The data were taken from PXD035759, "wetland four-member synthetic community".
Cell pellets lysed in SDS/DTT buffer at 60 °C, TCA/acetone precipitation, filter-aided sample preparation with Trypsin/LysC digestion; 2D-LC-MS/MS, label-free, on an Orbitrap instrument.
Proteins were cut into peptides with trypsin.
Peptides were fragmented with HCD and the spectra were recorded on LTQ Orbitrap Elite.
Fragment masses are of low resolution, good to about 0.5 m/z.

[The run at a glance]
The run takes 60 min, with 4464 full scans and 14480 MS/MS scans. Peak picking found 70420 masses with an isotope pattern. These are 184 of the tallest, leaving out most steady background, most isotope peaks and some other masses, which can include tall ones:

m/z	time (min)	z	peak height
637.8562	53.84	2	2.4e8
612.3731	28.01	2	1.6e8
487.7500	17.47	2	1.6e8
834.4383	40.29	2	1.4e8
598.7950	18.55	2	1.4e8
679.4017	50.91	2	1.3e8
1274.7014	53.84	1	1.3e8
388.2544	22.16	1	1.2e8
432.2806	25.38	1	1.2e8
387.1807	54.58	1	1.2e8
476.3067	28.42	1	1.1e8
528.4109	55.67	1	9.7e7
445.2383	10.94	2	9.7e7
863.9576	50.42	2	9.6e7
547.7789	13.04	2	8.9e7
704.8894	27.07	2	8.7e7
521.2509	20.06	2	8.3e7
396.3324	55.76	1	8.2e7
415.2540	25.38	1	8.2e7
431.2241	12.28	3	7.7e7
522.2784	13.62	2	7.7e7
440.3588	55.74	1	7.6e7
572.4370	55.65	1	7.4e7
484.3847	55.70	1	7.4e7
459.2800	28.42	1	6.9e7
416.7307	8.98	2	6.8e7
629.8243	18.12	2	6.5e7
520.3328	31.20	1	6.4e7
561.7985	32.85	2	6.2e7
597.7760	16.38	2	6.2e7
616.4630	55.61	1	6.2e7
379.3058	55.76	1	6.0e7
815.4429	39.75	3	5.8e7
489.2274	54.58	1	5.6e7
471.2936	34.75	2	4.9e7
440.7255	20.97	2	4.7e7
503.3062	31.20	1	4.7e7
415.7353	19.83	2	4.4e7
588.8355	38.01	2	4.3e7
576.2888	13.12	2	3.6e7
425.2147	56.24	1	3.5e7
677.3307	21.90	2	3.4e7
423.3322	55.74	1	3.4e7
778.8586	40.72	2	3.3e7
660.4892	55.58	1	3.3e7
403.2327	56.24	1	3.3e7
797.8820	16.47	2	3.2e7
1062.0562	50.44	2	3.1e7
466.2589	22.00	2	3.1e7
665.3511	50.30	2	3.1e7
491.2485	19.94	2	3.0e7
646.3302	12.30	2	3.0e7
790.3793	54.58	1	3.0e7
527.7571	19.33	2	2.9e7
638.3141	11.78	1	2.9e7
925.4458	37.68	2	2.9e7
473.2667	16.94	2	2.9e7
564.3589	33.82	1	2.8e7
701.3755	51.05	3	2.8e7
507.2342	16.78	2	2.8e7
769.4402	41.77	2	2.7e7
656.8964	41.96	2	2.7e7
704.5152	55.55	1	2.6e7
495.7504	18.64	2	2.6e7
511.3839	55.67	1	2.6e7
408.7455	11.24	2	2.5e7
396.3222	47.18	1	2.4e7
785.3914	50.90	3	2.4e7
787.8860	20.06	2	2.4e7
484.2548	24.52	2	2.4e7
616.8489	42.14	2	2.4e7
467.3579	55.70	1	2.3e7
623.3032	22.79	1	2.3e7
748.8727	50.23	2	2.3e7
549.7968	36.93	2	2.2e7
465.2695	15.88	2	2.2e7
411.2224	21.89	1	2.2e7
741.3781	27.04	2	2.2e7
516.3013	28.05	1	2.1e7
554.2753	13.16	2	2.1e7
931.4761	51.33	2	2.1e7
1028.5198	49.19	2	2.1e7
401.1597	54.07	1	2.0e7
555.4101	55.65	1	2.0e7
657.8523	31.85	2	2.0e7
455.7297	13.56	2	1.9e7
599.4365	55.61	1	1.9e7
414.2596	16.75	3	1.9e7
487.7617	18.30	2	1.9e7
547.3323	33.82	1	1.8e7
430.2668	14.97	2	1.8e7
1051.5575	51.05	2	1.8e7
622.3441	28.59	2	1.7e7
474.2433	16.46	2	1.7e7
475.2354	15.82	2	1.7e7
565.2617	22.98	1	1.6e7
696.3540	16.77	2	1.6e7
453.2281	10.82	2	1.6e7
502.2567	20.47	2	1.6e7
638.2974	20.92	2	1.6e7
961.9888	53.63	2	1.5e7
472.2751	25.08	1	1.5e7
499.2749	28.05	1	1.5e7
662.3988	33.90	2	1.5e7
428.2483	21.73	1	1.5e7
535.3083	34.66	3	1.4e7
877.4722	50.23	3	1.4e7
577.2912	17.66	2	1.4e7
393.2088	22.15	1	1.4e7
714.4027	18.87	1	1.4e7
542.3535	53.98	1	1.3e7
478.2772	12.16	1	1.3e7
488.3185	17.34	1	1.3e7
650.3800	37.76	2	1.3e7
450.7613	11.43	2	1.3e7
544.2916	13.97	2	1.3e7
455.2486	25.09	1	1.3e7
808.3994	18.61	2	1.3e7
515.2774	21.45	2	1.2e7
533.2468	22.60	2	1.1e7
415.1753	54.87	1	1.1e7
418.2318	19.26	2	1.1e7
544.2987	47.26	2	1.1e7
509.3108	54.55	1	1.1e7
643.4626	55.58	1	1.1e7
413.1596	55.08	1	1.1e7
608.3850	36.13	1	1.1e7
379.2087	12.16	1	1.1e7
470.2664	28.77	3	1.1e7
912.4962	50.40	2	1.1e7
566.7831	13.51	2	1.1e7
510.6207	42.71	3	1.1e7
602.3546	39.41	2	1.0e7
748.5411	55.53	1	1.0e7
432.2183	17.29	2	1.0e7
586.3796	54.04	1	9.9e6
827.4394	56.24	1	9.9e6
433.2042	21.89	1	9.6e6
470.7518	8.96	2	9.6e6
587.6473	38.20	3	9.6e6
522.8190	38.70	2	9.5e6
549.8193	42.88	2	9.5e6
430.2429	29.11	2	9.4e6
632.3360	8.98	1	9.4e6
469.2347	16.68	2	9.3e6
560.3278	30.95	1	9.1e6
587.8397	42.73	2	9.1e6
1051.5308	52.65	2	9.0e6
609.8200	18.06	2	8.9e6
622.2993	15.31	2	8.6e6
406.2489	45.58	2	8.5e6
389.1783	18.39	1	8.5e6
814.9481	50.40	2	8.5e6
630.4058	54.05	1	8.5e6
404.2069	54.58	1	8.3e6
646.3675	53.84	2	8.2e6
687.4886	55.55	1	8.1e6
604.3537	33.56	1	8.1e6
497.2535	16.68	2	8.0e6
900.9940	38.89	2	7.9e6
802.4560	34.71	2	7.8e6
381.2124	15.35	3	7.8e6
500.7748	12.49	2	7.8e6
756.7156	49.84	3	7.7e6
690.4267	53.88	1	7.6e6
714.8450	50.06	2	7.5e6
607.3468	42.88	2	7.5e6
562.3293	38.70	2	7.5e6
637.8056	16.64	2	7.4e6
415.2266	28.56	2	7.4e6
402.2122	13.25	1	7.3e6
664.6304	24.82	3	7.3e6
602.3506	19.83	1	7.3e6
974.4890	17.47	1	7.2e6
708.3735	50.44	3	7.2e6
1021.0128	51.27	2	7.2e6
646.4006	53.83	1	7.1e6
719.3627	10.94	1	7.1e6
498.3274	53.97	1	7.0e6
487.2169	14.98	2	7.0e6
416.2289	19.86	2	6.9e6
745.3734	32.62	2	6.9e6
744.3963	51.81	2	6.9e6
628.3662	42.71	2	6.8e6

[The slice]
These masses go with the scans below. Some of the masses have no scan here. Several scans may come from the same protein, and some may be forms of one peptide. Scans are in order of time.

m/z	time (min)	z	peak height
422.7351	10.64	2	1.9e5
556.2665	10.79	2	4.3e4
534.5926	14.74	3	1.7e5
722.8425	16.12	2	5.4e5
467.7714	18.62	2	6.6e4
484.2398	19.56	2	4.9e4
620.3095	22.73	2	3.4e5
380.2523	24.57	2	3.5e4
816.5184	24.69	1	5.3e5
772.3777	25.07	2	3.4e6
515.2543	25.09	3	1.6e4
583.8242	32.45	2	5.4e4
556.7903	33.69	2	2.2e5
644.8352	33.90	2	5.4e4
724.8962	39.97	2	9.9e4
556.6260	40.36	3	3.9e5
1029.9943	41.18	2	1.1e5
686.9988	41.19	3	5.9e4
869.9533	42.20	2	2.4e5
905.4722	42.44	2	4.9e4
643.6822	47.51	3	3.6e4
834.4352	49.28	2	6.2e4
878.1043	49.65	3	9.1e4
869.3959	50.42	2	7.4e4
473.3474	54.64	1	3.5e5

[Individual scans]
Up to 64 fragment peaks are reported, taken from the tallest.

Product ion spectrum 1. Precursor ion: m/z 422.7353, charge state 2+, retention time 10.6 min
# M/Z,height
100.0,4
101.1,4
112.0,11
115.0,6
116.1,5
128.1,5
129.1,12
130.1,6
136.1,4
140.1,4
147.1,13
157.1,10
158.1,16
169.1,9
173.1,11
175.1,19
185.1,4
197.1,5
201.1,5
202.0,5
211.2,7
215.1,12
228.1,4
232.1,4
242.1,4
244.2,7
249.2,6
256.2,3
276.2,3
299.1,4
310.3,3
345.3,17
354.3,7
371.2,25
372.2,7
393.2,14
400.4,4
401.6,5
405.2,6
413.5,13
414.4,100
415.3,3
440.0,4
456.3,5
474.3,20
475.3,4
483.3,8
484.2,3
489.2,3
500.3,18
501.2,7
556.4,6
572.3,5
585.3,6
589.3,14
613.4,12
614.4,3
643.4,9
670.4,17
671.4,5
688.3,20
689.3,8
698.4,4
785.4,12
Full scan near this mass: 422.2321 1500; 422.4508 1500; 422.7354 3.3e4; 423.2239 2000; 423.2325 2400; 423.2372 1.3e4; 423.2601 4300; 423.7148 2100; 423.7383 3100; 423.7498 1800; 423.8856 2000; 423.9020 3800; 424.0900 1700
Likeliest peptide: RVDELGR
ID confidence: confident, 99%
Fragment ions: 129.1 -> a1; 157.1 -> y1-H2O; 158.1 -> y1-NH3; 175.1 -> y1; 215.1 -> y2-NH3; 228.1 -> a2; 232.1 -> y2; 256.2 -> b2; 345.3 -> y3; 354.3 -> b3-NH3; 371.2 -> b3; 372.2 -> b3 M+1; 413.5 -> prec-H2O++; 456.3 -> y4-H2O; 474.3 -> y4; 475.3 -> y4 M+1; 483.3 -> b4-NH3; 484.2 -> b4-NH3 M+1; 500.3 -> b4; 501.2 -> b4 M+1; 572.3 -> y5-NH3; 585.3 -> a5; 589.3 -> y5; 613.4 -> b5; 614.4 -> b5 M+1; 670.4 -> b6; 688.3 -> y6; 689.3 -> y6 M+1

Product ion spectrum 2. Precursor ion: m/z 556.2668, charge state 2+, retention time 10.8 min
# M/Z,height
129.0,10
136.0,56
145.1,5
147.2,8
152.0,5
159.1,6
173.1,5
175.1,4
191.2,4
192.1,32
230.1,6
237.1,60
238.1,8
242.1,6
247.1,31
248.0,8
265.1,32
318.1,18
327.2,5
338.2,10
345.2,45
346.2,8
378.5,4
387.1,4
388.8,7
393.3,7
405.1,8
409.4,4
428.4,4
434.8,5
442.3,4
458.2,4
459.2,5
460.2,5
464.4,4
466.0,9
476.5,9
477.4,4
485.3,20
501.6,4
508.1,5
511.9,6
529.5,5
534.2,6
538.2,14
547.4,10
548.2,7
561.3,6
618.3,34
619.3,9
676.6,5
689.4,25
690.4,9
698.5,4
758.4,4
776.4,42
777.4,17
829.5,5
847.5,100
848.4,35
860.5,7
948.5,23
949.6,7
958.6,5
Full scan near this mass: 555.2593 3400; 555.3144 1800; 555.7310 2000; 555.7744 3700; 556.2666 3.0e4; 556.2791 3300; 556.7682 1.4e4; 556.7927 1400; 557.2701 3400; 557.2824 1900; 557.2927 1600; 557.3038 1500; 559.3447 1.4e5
Likeliest peptide: unknown

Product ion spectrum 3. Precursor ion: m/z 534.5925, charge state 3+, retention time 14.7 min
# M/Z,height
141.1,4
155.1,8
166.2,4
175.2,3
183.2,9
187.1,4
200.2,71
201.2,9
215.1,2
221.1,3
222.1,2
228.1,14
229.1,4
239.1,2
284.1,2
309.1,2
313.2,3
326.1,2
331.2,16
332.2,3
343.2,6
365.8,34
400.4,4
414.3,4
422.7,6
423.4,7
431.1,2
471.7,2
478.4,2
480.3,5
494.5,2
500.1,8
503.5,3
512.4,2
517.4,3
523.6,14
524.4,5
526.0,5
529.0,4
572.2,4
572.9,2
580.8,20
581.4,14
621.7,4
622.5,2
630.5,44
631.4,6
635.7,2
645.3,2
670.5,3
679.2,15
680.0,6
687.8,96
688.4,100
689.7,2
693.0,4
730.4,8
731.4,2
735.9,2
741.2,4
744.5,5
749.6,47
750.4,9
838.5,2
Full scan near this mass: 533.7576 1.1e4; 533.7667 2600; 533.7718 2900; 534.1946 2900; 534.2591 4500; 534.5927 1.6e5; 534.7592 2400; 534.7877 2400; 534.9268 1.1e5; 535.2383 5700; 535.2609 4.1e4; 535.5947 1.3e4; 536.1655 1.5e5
Likeliest peptide: NIDVNSNN[+0.9840]GNIDRR
ID confidence: likely, 80%
Not ruled out: NIDVNSN[+0.9840]NGNIDRR (unlikely, 10%)
Fragment ions (best match): 175.2 -> y1; 200.2 -> a2; 228.1 -> b2; 331.2 -> y2; 343.2 -> b3; 365.8 -> y6++; 423.4 -> y7++; 480.3 -> y8++; 523.6 -> y9++; 580.8 -> y10++; 630.5 -> y11++; 679.2 -> y12-H2O++ or y12-NH3++; 687.8 -> y12++; 730.4 -> y6; 731.4 -> y6 M+1; 744.5 -> y13++

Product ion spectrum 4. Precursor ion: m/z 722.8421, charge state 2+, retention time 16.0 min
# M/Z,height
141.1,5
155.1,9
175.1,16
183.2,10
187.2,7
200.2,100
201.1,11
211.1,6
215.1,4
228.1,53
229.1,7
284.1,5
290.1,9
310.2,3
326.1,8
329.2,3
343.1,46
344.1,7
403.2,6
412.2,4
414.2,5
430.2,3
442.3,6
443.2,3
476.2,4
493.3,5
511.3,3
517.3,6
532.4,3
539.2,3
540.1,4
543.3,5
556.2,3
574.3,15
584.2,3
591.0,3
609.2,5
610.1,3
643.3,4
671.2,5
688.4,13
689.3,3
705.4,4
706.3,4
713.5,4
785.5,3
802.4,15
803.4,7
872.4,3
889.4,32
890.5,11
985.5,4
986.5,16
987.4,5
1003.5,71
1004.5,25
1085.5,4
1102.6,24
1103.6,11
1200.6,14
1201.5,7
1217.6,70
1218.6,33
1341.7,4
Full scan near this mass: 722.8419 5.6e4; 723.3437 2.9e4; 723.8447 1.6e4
Likeliest peptide: NIDVNSNNGNIDR
ID confidence: confident, 99%
Fragment ions: 175.1 -> y1; 200.2 -> a2; 211.1 -> b2-NH3; 228.1 -> b2; 290.1 -> y2; 326.1 -> b3-NH3; 343.1 -> b3; 403.2 -> y3; 414.2 -> a4; 442.3 -> b4; 517.3 -> y4; 539.2 -> b5-NH3; 574.3 -> y5; 643.3 -> b6; 688.4 -> y6; 689.3 -> y6 M+1; 785.5 -> y7-NH3; 802.4 -> y7; 803.4 -> y7 M+1; 872.4 -> y8-NH3; 889.4 -> y8; 890.5 -> y8 M+1; 985.5 -> y9-H2O; 986.5 -> y9-NH3; 987.4 -> y9-NH3 M+1; 1003.5 -> y9; 1004.5 -> y9 M+1; 1085.5 -> y10-NH3; 1102.6 -> y10; 1103.6 -> y10 M+1; 1200.6 -> y11-NH3; 1201.5 -> y11-NH3 M+1; 1217.6 -> y11; 1218.6 -> y11 M+1

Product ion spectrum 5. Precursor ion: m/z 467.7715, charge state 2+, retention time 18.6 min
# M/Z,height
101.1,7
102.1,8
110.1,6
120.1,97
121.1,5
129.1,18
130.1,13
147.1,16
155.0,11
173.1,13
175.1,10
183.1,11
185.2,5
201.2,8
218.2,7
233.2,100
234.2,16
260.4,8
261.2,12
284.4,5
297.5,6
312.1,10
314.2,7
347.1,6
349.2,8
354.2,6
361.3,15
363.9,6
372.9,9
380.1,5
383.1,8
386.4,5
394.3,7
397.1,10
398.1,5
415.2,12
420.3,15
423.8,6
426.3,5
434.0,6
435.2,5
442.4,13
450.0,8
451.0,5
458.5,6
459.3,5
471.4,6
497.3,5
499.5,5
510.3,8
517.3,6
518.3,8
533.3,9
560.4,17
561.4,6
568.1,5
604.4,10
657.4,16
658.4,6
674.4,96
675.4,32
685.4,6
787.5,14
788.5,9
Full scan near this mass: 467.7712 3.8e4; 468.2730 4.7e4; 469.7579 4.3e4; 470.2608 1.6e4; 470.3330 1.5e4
Likeliest peptide: FINAQTIK
ID confidence: confident, 99%
Fragment ions: 129.1 -> y1-H2O; 147.1 -> y1; 233.2 -> a2; 261.2 -> b2; 361.3 -> y3; 394.3 -> y7++; 471.4 -> y4-H2O; 560.4 -> y5; 561.4 -> y5 M+1; 657.4 -> b6-H2O or y6-NH3; 674.4 -> y6; 787.5 -> y7

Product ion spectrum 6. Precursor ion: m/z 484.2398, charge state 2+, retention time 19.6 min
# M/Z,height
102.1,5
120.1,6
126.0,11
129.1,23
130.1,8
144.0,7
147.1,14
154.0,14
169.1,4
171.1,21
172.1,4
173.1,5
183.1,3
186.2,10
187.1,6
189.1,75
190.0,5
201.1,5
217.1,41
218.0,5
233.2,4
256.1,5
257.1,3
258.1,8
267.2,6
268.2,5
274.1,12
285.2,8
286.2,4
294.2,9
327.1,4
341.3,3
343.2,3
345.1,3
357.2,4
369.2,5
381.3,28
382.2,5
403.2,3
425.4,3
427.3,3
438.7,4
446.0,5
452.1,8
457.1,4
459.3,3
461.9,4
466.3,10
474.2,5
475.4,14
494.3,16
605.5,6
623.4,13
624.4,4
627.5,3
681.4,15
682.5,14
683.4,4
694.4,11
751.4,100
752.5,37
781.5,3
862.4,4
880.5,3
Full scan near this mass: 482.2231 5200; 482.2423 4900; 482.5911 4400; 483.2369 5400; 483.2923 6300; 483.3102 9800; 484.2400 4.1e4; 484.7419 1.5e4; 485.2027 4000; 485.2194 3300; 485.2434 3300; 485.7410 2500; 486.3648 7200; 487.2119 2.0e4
Likeliest peptide: SEGAEISFK
ID confidence: confident, 99%
Fragment ions: 120.1 -> F immonium; 129.1 -> y1-H2O; 147.1 -> y1; 189.1 -> a2; 217.1 -> b2; 256.1 -> b3-H2O; 274.1 -> b3; 294.2 -> y2; 327.1 -> b4-H2O; 345.1 -> b4; 381.3 -> y3; 382.2 -> y3 M+1; 474.2 -> b5; 475.4 -> prec-H2O++; 494.3 -> y4; 623.4 -> y5; 624.4 -> y5 M+1; 694.4 -> y6; 751.4 -> y7; 752.5 -> y7 M+1; 862.4 -> y8-H2O; 880.5 -> y8

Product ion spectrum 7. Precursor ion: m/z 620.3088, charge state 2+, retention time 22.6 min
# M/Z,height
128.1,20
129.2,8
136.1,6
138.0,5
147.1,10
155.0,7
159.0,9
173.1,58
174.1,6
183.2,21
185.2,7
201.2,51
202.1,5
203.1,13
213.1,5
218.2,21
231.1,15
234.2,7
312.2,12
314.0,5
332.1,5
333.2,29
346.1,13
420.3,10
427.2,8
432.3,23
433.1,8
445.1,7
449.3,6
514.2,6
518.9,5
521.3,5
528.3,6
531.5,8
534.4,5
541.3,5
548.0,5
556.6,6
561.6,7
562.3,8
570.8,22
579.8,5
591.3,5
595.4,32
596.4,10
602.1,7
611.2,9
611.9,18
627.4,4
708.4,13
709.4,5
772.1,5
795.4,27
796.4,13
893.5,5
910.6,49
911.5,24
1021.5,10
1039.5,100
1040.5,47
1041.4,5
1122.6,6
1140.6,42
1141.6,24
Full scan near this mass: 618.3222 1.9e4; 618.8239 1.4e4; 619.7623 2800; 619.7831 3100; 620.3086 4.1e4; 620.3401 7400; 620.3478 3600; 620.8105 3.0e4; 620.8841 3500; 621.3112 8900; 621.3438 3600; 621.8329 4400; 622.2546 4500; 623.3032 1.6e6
Likeliest peptide: VTEDSLYVDAK
ID confidence: confident, 99%
Fragment ions: 136.1 -> Y immonium; 147.1 -> y1; 173.1 -> a2; 183.2 -> b2-H2O; 201.2 -> b2; 218.2 -> y2; 312.2 -> b3-H2O; 333.2 -> y3; 427.2 -> b4-H2O; 432.3 -> y4; 433.1 -> y4 M+1; 445.1 -> b4; 570.8 -> y10++; 595.4 -> y5; 596.4 -> y5 M+1; 611.2 -> prec-H2O++; 627.4 -> b6-H2O; 708.4 -> y6; 709.4 -> y6 M+1; 795.4 -> y7; 796.4 -> y7 M+1; 893.5 -> y8-NH3; 910.6 -> y8; 911.5 -> y8 M+1; 1021.5 -> y9-H2O; 1039.5 -> y9; 1040.5 -> y9 M+1; 1122.6 -> y10-H2O; 1140.6 -> y10; 1141.6 -> y10 M+1

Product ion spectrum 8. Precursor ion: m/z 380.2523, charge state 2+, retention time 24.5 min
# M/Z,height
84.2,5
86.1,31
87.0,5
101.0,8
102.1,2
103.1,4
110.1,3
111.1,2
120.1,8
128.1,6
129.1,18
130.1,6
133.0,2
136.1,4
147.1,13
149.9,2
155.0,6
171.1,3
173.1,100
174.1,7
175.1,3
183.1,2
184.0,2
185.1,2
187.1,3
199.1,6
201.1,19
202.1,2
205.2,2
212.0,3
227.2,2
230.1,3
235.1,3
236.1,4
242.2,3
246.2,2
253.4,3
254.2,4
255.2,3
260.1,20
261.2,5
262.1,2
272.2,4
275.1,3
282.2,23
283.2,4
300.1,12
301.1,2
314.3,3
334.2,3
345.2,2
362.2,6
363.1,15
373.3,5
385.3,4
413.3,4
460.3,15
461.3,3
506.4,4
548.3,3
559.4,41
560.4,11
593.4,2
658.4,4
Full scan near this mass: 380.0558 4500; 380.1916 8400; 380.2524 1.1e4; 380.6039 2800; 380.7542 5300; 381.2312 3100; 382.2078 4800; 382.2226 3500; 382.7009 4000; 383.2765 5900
Likeliest peptide: TVVSLLK
ID confidence: confident, 99%
Fragment ions: 86.1 -> L/I immonium; 129.1 -> y1-H2O; 147.1 -> y1; 173.1 -> a2; 183.1 -> b2-H2O; 201.1 -> b2; 260.1 -> y2; 272.2 -> a3; 282.2 -> b3-H2O; 300.1 -> b3; 373.3 -> y3; 460.3 -> y4; 461.3 -> y4 M+1; 559.4 -> y5; 560.4 -> y5 M+1; 658.4 -> y6

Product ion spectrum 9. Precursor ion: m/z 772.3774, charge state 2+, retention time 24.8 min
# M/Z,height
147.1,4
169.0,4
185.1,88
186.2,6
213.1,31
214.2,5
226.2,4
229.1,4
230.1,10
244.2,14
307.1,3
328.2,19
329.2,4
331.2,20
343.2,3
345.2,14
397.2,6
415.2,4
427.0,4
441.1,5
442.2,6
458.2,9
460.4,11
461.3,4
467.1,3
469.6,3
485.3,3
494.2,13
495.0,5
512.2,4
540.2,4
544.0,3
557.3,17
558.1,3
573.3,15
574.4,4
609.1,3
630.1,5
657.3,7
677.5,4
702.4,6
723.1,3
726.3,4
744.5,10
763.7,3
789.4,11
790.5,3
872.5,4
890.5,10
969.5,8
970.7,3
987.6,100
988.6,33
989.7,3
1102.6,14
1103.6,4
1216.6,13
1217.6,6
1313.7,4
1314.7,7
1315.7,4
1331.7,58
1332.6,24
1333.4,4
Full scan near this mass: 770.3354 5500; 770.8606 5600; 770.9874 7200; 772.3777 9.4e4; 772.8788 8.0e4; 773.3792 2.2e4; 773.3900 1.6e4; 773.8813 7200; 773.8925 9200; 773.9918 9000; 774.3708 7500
Likeliest peptide: VIDNDPTSELESPK
ID confidence: confident, 99%
Fragment ions: 147.1 -> y1; 185.1 -> a2; 213.1 -> b2; 226.2 -> y2-H2O; 244.2 -> y2; 328.2 -> b3; 331.2 -> y3; 460.4 -> y4; 461.3 -> y4 M+1; 494.2 -> y9++; 540.2 -> b5-NH3; 557.3 -> b5; 558.1 -> b5 M+1; 573.3 -> y5; 574.4 -> y5 M+1; 702.4 -> y6; 789.4 -> y7; 790.5 -> y7 M+1; 872.5 -> y8-H2O; 890.5 -> y8; 969.5 -> y9-H2O; 987.6 -> y9; 988.6 -> y9 M+1; 1102.6 -> y10; 1103.6 -> y10 M+1; 1216.6 -> y11; 1217.6 -> y11 M+1; 1313.7 -> y12-H2O; 1314.7 -> y12-NH3; 1315.7 -> y12-NH3 M+1; 1331.7 -> y12; 1332.6 -> y12 M+1

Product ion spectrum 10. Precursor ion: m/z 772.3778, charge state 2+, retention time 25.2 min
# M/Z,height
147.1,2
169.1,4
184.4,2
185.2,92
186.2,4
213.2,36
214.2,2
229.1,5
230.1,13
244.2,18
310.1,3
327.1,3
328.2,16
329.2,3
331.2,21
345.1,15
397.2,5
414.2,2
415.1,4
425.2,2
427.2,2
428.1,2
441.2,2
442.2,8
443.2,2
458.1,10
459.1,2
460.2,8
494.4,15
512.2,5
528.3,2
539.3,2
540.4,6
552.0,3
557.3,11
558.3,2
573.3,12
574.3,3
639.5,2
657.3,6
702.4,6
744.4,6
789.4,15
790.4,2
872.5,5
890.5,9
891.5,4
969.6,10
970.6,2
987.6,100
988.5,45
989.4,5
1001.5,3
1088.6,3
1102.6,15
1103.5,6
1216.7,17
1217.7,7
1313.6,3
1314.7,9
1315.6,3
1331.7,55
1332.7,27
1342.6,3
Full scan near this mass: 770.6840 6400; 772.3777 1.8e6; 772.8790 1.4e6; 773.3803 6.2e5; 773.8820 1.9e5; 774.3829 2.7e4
Same precursor as scan 9 and at about the same time. Recurring here: that scan's y6, y7, y8, y9, y9++, y10, y11 and y12.
Likeliest peptide: VIDNDPTSELESPK
ID confidence: confident, 99%
Fragment ions: 147.1 -> y1; 185.2 -> a2; 213.2 -> b2; 244.2 -> y2; 310.1 -> b3-H2O; 328.2 -> b3; 331.2 -> y3; 414.2 -> a4; 425.2 -> b4-NH3; 460.2 -> y4; 494.4 -> y9++; 539.3 -> b5-H2O; 540.4 -> b5-NH3; 552.0 -> y10++; 557.3 -> b5; 558.3 -> b5 M+1; 573.3 -> y5; 574.3 -> y5 M+1; 702.4 -> y6; 789.4 -> y7; 790.4 -> y7 M+1; 872.5 -> y8-H2O; 890.5 -> y8; 891.5 -> y8 M+1; 969.6 -> y9-H2O; 987.6 -> y9; 988.5 -> y9 M+1; 1102.6 -> y10; 1103.5 -> y10 M+1; 1216.7 -> y11; 1217.7 -> y11 M+1; 1313.6 -> y12-H2O; 1314.7 -> y12-NH3; 1315.6 -> y12-NH3 M+1; 1331.7 -> y12; 1332.7 -> y12 M+1

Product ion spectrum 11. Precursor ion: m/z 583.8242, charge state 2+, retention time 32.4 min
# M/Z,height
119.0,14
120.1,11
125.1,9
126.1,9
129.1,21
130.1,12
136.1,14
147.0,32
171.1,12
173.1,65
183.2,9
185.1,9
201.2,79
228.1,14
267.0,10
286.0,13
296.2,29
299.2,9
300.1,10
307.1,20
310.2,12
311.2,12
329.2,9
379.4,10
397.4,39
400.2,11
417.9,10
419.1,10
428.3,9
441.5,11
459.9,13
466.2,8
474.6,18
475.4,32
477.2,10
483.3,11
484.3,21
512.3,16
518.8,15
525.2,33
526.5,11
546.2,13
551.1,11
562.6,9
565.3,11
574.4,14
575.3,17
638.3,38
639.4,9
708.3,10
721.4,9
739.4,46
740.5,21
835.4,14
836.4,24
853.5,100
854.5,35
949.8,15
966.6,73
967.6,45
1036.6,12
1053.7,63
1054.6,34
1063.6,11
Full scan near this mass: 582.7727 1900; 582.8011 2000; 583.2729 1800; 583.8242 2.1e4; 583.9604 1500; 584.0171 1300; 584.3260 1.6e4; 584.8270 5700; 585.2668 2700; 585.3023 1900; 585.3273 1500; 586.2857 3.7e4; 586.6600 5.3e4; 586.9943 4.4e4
Likeliest peptide: LSLNTLQSYK
ID confidence: confident, 99%
Fragment ions: 129.1 -> y1-H2O; 136.1 -> Y immonium; 147.0 -> y1; 173.1 -> a2; 183.2 -> b2-H2O; 201.2 -> b2; 296.2 -> b3-H2O; 310.2 -> y2; 397.4 -> y3; 400.2 -> a4; 428.3 -> b4; 512.3 -> b5-NH3; 525.2 -> y4; 638.3 -> y5; 639.4 -> y5 M+1; 721.4 -> y6-H2O; 739.4 -> y6; 740.5 -> y6 M+1; 836.4 -> y7-NH3; 853.5 -> y7; 854.5 -> y7 M+1; 966.6 -> y8; 967.6 -> y8 M+1; 1036.6 -> y9-NH3; 1053.7 -> y9; 1054.6 -> y9 M+1

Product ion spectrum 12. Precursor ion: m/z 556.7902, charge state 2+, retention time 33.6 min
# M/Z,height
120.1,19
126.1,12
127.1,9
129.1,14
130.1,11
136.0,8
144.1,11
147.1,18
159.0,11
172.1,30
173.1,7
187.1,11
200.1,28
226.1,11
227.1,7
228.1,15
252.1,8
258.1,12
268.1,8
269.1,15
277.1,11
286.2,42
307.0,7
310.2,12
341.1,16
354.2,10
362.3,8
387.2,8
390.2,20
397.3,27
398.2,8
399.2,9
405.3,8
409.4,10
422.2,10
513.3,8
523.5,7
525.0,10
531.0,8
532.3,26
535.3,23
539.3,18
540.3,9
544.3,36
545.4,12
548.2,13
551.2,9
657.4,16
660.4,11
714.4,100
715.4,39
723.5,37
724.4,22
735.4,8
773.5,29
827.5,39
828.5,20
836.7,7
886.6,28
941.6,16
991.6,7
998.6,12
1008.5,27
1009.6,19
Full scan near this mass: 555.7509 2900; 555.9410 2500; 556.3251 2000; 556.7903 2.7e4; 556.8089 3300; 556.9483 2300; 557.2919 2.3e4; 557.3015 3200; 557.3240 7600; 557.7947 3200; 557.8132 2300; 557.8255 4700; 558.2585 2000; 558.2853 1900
Likeliest peptide: NGNIGLFSYK
ID confidence: confident, 99%
Fragment ions: 120.1 -> F immonium; 129.1 -> y1-H2O; 136.0 -> Y immonium; 144.1 -> a2; 147.1 -> y1; 172.1 -> b2; 258.1 -> a3; 268.1 -> b3-H2O; 269.1 -> b3-NH3; 286.2 -> b3; 310.2 -> y2; 397.3 -> y3; 398.2 -> y3 M+1; 399.2 -> b4; 544.3 -> y4; 545.4 -> y4 M+1; 657.4 -> y5; 714.4 -> y6; 715.4 -> y6 M+1; 827.5 -> y7; 828.5 -> y7 M+1; 941.6 -> y8; 998.6 -> y9

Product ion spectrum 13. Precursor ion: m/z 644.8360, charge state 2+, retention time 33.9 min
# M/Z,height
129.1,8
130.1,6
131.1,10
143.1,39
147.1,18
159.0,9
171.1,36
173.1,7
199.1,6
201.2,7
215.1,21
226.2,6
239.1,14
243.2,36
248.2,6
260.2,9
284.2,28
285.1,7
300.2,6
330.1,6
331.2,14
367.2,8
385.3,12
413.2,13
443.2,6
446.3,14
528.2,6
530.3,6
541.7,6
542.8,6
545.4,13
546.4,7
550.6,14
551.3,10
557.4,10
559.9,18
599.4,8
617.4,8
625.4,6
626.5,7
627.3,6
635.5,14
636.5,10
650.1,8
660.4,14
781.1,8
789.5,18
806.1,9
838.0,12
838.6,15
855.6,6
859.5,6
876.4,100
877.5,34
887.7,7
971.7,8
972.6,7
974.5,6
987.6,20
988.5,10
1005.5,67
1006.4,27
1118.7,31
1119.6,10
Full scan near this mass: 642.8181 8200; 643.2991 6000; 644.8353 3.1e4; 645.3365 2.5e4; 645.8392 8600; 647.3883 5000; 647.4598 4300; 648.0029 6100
Likeliest peptide: GLLESEDVDAIK
ID confidence: confident, 99%
Fragment ions: 129.1 -> y1-H2O; 143.1 -> a2; 147.1 -> y1; 171.1 -> b2; 243.2 -> y2-NH3; 260.2 -> y2; 284.2 -> b3; 331.2 -> y3; 385.3 -> a4; 413.2 -> b4; 446.3 -> y4; 528.2 -> y5-NH3; 545.4 -> y5; 559.9 -> y10++; 660.4 -> y6; 789.5 -> y7; 859.5 -> y8-NH3; 876.4 -> y8; 877.5 -> y8 M+1; 987.6 -> y9-H2O; 1005.5 -> y9; 1006.4 -> y9 M+1; 1118.7 -> y10; 1119.6 -> y10 M+1

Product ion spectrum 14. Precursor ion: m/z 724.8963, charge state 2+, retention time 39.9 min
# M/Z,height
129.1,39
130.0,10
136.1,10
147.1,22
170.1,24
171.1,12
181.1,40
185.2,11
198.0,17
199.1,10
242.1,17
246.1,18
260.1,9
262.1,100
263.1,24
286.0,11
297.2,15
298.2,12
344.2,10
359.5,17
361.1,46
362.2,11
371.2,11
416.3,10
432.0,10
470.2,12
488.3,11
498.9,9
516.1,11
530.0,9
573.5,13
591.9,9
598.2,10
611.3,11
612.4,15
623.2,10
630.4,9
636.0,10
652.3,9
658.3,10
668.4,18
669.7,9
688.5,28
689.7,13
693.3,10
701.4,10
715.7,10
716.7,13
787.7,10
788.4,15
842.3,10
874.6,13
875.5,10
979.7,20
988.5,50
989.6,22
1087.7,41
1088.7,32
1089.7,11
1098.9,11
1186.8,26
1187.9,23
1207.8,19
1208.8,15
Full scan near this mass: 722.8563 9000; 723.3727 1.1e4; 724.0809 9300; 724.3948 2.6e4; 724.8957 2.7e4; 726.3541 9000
Likeliest peptide: NM[+15.9949]VVNSVDTLLVK at M+1
ID confidence: probable, 90%
Fragment ions: 129.1 -> y1-H2O; 147.1 -> y1; 246.1 -> y2; 262.1 -> b2; 344.2 -> b3-NH3; 361.1 -> b3; 362.2 -> b3 M+1; 573.5 -> y5; 688.5 -> y6; 689.7 -> y6 M+1; 715.7 -> prec-H2O++; 874.6 -> y8; 988.5 -> y9; 989.6 -> y9 M+1; 1087.7 -> y10; 1088.7 -> y10 M+1; 1186.8 -> y11; 1187.9 -> y11 M+1

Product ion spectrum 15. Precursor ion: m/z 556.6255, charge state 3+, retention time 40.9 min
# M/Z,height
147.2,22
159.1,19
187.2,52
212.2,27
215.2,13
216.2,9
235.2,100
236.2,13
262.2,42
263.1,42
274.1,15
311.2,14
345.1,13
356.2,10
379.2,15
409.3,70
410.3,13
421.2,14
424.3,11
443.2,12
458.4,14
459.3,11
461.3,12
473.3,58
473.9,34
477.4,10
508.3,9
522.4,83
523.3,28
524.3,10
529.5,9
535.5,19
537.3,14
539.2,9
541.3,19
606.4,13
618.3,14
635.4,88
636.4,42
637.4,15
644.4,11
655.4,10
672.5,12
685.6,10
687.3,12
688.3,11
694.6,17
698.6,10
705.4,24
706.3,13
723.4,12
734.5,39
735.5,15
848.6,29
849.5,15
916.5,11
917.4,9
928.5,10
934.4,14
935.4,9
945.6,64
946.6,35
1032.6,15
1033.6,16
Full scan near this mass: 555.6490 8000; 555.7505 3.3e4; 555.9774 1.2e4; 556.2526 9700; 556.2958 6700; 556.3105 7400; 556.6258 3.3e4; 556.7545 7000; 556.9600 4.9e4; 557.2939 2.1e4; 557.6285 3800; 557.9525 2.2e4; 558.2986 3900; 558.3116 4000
Likeliest peptide: VYTGTNSPNVLLFDK
ID confidence: confident, 99%
Fragment ions: 147.2 -> y1; 235.2 -> a2; 262.2 -> y2; 263.1 -> b2; 409.3 -> y3; 410.3 -> y3 M+1; 421.2 -> b4; 473.3 -> y8++; 522.4 -> y4 or b5; 618.3 -> b6-H2O or y5-NH3; 635.4 -> y5; 705.4 -> b7-H2O; 706.3 -> b7-H2O M+1; 723.4 -> b7; 734.5 -> y6; 735.5 -> y6 M+1; 848.6 -> y7; 849.5 -> y7 M+1; 916.5 -> b9-H2O; 928.5 -> y8-NH3; 934.4 -> b9; 935.4 -> b9 M+1; 945.6 -> y8; 946.6 -> y8 M+1; 1032.6 -> y9; 1033.6 -> b10

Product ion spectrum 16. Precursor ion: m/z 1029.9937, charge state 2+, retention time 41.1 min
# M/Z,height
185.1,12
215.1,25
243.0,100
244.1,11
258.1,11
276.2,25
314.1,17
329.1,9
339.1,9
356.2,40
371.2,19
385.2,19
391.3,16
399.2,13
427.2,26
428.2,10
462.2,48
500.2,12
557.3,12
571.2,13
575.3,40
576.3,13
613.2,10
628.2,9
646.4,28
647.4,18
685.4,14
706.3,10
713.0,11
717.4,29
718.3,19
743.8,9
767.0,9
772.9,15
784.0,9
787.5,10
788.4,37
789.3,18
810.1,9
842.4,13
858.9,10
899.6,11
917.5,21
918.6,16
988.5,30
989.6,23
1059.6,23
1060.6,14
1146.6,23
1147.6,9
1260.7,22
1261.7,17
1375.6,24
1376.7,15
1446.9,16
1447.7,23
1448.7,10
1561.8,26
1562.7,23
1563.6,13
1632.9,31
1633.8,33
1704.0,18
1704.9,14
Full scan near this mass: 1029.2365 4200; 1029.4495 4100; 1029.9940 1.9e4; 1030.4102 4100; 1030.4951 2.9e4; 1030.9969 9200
Likeliest peptide: IEIAADADNSAAEAAALADEK
ID confidence: confident, 99%
Fragment ions: 215.1 -> a2; 243.0 -> b2; 258.1 -> y2-H2O; 276.2 -> y2; 356.2 -> b3; 391.3 -> y3; 399.2 -> a4; 427.2 -> b4; 428.2 -> b4 M+1; 462.2 -> y4; 557.3 -> y5-H2O; 575.3 -> y5; 576.3 -> y5 M+1; 613.2 -> b6; 646.4 -> y6; 717.4 -> y7; 788.4 -> y8; 789.3 -> y8 M+1; 899.6 -> y9-H2O; 917.5 -> y9; 918.6 -> y9 M+1; 988.5 -> y10; 989.6 -> y10 M+1; 1059.6 -> y11; 1060.6 -> y11 M+1; 1146.6 -> y12; 1147.6 -> y12 M+1; 1260.7 -> y13; 1261.7 -> y13 M+1; 1375.6 -> y14; 1376.7 -> y14 M+1; 1561.8 -> y16; 1562.7 -> y16 M+1; 1632.9 -> y17; 1633.8 -> y17 M+1

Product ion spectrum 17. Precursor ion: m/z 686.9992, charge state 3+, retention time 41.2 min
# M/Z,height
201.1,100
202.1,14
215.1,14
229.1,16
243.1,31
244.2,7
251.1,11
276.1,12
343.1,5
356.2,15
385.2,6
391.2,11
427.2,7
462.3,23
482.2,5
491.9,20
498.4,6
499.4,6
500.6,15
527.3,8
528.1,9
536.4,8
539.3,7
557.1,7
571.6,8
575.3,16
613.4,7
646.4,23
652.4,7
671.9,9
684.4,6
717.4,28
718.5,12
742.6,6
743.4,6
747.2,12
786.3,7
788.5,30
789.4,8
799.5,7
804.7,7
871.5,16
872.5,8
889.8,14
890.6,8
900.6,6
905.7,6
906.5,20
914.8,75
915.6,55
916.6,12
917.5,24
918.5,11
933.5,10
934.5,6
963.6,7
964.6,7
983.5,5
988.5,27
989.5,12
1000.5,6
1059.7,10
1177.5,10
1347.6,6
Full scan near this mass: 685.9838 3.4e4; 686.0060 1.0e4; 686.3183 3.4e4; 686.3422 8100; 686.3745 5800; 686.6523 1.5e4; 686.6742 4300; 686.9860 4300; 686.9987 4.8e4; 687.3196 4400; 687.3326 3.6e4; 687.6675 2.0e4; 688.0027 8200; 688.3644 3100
The same neutral mass as scan 16, at another charge and at about the same time. Recurring here: that scan's y3, y4, y5, y6, y7, y8, y9 and y10.
Likeliest peptide: IEIAADADNSAAEAAALADEK
ID confidence: confident, 99%
Fragment ions: 215.1 -> a2; 243.1 -> b2; 276.1 -> y2; 356.2 -> b3; 391.2 -> y3; 427.2 -> b4; 462.3 -> y4; 491.9 -> b10-H2O++; 498.4 -> b5; 500.6 -> b10++; 527.3 -> b11-H2O++; 536.4 -> b11++; 575.3 -> y5; 613.4 -> b6; 646.4 -> y6; 671.9 -> b14++; 684.4 -> b7; 717.4 -> y7; 718.5 -> y7 M+1; 788.5 -> y8; 789.4 -> y8 M+1; 917.5 -> y9; 918.5 -> y9 M+1; 983.5 -> b10-NH3; 988.5 -> y10; 989.5 -> y10 M+1; 1000.5 -> b10

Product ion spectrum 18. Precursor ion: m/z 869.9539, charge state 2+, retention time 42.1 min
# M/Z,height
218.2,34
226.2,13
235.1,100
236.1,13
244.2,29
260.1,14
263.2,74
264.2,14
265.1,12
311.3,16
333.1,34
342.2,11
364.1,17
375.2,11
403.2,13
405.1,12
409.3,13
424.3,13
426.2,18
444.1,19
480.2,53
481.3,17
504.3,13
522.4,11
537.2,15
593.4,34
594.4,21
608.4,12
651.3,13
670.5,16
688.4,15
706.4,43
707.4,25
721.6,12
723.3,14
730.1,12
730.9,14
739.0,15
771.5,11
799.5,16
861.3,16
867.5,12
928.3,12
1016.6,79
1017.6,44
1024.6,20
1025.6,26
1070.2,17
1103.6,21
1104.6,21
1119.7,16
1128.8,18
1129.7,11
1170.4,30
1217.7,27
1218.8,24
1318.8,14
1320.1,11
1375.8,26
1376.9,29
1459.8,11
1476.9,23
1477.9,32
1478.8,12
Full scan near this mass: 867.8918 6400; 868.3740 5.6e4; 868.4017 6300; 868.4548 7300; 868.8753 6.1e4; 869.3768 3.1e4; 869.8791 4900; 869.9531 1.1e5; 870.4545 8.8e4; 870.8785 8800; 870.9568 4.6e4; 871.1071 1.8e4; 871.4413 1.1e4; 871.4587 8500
Against scan 15, the neutral mass is about 71.04 Da heavier. Recurring here: scan 15's b2 and b7. Shifted by that mass: that scan's y1 to 218.2 (y2 here), y2 to 333.1 (y3 here), y3 to 480.2 (y4 here), y5 to 706.4 (y6 here), y8 to 1016.6 (y9 here).
Likeliest peptide: VYTGTNSPNVLLFDKA
ID confidence: confident, 99%
Fragment ions: 218.2 -> y2; 235.1 -> a2; 263.2 -> b2; 333.1 -> y3; 364.1 -> b3; 403.2 -> b4-H2O; 480.2 -> y4; 481.3 -> y4 M+1; 504.3 -> b5-H2O; 522.4 -> b5; 593.4 -> y5; 688.4 -> y6-H2O or y13++; 706.4 -> y6; 707.4 -> y6 M+1; 723.3 -> b7; 739.0 -> y14++; 861.3 -> prec-H2O++; 1016.6 -> y9; 1017.6 -> y9 M+1; 1103.6 -> y10; 1217.7 -> y11; 1218.8 -> y11 M+1; 1318.8 -> y12; 1375.8 -> y13; 1476.9 -> y14

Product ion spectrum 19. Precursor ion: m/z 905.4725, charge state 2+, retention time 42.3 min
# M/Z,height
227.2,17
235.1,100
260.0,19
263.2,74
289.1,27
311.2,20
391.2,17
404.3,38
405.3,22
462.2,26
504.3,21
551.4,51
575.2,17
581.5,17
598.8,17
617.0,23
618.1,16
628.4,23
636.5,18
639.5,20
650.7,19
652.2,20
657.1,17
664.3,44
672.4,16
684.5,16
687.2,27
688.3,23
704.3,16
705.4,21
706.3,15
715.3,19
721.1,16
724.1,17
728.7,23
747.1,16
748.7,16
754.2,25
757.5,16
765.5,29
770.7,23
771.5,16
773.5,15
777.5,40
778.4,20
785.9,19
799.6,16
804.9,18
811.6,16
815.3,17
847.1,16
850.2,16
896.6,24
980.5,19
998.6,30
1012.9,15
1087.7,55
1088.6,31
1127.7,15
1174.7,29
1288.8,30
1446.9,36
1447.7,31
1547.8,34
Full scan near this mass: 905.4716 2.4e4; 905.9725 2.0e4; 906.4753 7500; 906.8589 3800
Compared with scan 18, this peptide measures about 71.04 Da heavier. Shared peaks include that scan's b2. Shifted by that mass: scan 18's y2 to 289.1 (y3 here), y3 to 404.3 (y4 here), y4 to 551.4 (y5 here), y5 to 664.3 (y6 here), y6 to 777.5 (y7 here).
Likeliest peptide: VYTGTNSPNVLLFDKAA
ID confidence: confident, 99%
Fragment ions: 235.1 -> a2; 263.2 -> b2; 289.1 -> y3; 404.3 -> y4; 504.3 -> b5-H2O; 551.4 -> y5; 636.5 -> b6; 664.3 -> y6; 705.4 -> b7-H2O; 724.1 -> y14++; 777.5 -> y7; 778.4 -> y7 M+1; 896.6 -> prec-H2O++; 1087.7 -> y10; 1088.6 -> y10 M+1; 1174.7 -> y11; 1288.8 -> y12; 1446.9 -> y14; 1447.7 -> y14 M+1; 1547.8 -> y15

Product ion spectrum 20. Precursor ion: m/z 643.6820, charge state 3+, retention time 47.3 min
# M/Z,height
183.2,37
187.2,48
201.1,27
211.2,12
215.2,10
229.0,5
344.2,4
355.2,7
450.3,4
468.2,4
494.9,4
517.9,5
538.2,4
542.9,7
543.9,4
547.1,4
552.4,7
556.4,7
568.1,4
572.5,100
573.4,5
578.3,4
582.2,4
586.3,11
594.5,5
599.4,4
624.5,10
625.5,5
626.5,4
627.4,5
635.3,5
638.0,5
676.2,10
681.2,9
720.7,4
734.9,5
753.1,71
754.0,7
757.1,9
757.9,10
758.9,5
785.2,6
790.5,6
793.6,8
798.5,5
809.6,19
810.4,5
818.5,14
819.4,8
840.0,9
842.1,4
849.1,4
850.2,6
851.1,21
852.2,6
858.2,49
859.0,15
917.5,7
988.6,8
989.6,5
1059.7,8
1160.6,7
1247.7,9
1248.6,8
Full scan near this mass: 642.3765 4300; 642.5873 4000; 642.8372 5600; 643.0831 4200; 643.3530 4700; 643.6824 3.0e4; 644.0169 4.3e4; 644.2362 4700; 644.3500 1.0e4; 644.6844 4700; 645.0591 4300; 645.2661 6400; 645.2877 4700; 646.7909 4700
Likeliest peptide: TIPIGSISTAAVHEYLEK
ID confidence: confident, 99%
Fragment ions: 187.2 -> a2; 215.2 -> b2; 494.9 -> y8++; 552.4 -> y4; 556.4 -> b12++; 572.5 -> y16+++; 624.5 -> y11++; 681.2 -> y12++; 753.1 -> y14++; 809.6 -> y15++; 818.5 -> y6; 819.4 -> y6 M+1; 858.2 -> y16++; 917.5 -> y7; 988.6 -> y8; 989.6 -> y8 M+1; 1059.7 -> y9; 1160.6 -> y10; 1247.7 -> y11

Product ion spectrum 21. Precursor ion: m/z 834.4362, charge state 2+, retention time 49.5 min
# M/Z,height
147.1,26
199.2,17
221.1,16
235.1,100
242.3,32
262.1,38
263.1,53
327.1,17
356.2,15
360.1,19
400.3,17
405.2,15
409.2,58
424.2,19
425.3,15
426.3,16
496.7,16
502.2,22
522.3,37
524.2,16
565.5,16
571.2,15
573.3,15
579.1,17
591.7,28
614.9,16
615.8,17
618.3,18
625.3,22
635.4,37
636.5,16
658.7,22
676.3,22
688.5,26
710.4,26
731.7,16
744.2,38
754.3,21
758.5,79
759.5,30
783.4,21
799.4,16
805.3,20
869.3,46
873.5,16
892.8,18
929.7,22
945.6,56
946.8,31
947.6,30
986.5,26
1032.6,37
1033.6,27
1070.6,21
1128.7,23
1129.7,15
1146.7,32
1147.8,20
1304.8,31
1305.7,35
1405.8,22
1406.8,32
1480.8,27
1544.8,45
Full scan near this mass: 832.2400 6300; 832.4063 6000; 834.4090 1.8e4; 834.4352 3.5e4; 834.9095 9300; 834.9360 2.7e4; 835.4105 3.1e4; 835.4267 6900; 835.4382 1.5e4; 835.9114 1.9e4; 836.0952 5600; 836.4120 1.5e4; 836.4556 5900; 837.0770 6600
Same neutral mass as scan 15, in a different charge state, but 9 min later. The peaks in common include scan 15's b2, b10, y1, y2, y3, y5, y8 and y9.
Likeliest peptide: VYTGTNSPNVLLFDK
ID confidence: confident, 99%
Fragment ions: 147.1 -> y1; 235.1 -> a2; 262.1 -> y2; 263.1 -> b2; 409.2 -> y3; 522.3 -> y4 or b5; 618.3 -> b6-H2O; 635.4 -> y5; 636.5 -> y5 M+1; 945.6 -> y8; 946.8 -> y8 M+1; 1032.6 -> y9; 1033.6 -> b10; 1128.7 -> y10-H2O or b11-H2O; 1146.7 -> y10; 1147.8 -> y10 M+1; 1304.8 -> y12; 1405.8 -> y13; 1406.8 -> b13

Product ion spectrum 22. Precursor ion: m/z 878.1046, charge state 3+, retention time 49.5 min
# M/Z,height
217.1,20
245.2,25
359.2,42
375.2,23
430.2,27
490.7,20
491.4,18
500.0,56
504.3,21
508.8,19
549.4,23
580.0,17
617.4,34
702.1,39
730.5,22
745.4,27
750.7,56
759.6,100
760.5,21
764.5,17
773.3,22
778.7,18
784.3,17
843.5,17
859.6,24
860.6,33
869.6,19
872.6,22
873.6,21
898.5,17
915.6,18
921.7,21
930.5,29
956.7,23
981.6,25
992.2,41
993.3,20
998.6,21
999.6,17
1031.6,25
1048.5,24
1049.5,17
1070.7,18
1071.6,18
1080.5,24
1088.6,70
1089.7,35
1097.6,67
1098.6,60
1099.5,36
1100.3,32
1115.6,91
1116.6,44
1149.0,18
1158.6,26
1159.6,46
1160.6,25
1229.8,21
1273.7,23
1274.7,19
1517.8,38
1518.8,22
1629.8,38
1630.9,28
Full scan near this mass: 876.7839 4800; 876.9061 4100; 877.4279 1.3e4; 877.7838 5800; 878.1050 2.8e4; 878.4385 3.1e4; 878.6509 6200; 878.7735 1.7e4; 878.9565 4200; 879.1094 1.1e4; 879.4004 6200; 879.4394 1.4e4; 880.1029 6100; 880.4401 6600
Likeliest peptide: QFGSAHSSITVPFNAGTAELLEGNGK
ID confidence: confident, 99%
Fragment ions: 375.2 -> y4; 430.2 -> y8++; 491.4 -> b5; 504.3 -> y5; 508.8 -> b10++; 617.4 -> y6; 702.1 -> y14-H2O++; 730.5 -> y7; 759.6 -> y15++; 773.3 -> b15++; 784.3 -> b8-H2O; 859.6 -> y8 or y17++; 898.5 -> b9-NH3; 915.6 -> b9; 930.5 -> y9; 998.6 -> b10-H2O; 999.6 -> b10-H2O M+1; 1031.6 -> y10; 1088.6 -> y11; 1089.7 -> y11 M+1; 1097.6 -> b11-H2O; 1115.6 -> b11; 1116.6 -> b11 M+1; 1159.6 -> y12; 1160.6 -> y12 M+1; 1273.7 -> y13; 1274.7 -> y13 M+1; 1517.8 -> y15; 1518.8 -> y15 M+1

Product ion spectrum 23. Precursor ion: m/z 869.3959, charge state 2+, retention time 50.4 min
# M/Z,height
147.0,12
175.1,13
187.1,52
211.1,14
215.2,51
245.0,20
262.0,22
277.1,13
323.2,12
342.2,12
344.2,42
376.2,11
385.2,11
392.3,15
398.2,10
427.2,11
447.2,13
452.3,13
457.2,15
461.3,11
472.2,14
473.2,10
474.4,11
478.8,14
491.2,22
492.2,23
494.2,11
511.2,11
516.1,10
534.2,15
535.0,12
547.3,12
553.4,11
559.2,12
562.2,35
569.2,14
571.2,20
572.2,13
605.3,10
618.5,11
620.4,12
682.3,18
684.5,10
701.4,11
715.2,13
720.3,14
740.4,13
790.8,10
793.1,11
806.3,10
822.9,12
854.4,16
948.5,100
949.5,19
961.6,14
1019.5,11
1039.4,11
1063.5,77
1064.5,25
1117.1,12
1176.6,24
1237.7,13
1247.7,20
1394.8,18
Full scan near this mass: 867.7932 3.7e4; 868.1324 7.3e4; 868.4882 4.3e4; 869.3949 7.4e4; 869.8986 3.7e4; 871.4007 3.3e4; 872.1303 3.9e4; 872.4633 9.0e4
Likeliest peptide: DVEFAIDPMDIDETK
ID confidence: confident, 99%
Fragment ions: 147.0 -> y1; 187.1 -> a2; 215.2 -> b2; 344.2 -> b3; 491.2 -> b4; 492.2 -> y4; 562.2 -> b5; 605.3 -> y5; 720.3 -> y6; 948.5 -> y8; 949.5 -> y8 M+1; 1063.5 -> y9; 1064.5 -> y9 M+1; 1176.6 -> y10; 1247.7 -> y11; 1394.8 -> y12

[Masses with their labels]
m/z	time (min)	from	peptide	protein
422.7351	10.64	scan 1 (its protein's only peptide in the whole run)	RVDELGR	Transcriptional regulator, AbrB family (B8I095) (rests on one peptide)
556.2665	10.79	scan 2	no label	-
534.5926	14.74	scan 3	NIDVNSNN[+0.9840]GNIDRR (site uncertain)	Putative phage major capsid protein (B8I124)
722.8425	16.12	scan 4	NIDVNSNNGNIDR	Putative phage major capsid protein (B8I124)
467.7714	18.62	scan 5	FINAQTIK	Putative phage major capsid protein (B8I124)
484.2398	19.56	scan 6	SEGAEISFK	leuS
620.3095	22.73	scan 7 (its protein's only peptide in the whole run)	VTEDSLYVDAK	Heat shock protein Hsp20 (F4C020) (rests on one peptide)
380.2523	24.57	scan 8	TVVSLLK	Ig domain protein group 2 domain protein (B8I6X4)
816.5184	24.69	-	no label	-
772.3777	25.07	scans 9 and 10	VIDNDPTSELESPK	xerC
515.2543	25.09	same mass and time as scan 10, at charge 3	VIDNDPTSELESPK	xerC
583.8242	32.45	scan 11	LSLNTLQSYK	xerC
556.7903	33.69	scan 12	NGNIGLFSYK	Ig domain protein group 2 domain protein (B8I6X4)
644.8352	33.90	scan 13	GLLESEDVDAIK	dnaK
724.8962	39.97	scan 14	NM[+15.9949]VVNSVDTLLVK at M+1	Aldehyde-alcohol dehydrogenase (B8I0G2)
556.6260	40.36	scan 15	VYTGTNSPNVLLFDK	Uncharacterized protein (B8I8H9)
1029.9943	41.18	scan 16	IEIAADADNSAAEAAALADEK	leuS
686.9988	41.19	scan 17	IEIAADADNSAAEAAALADEK	leuS
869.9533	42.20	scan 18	VYTGTNSPNVLLFDKA	Uncharacterized protein (B8I8H9)
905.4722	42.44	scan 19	VYTGTNSPNVLLFDKAA	Uncharacterized protein (B8I8H9)
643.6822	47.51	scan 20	TIPIGSISTAAVHEYLEK	xerC
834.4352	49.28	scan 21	VYTGTNSPNVLLFDK	Uncharacterized protein (B8I8H9)
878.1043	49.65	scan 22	QFGSAHSSITVPFNAGTAELLEGNGK	Ig domain protein group 2 domain protein (B8I6X4)
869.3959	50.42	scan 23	DVEFAIDPMDIDETK	Putative phage major capsid protein (B8I124)
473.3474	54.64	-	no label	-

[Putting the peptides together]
- Scans 3, 4, 5 and 23: 4 peptides of Putative phage major capsid protein (Ccel_3291, B8I124). These scans cover residues 36-43, 81-95 and 190-203 of its 301 residues.
- Scans 6, 16 and 17: 2 peptides of Leucine--tRNA ligase (leuS, B8I1V7). These scans cover residues 224-232 and 768-788 of its 814 residues.
- Scans 8, 12 and 22: 3 peptides of Ig domain protein group 2 domain protein (Ccel_2642, B8I6X4). These scans cover residues 68-77, 134-140 and 158-183 of its 889 residues.
- Scans 9, 10, 11 and 20: 3 peptides of Tyrosine recombinase XerC (xerC, B8I2V9). These scans cover residues 18-27, 89-102 and 175-192 of its 294 residues.
- Scans 15, 18, 19 and 21: 3 peptides of Uncharacterized protein (Ccel_0835, B8I8H9). These scans cover residues 172-188 of its 257 residues.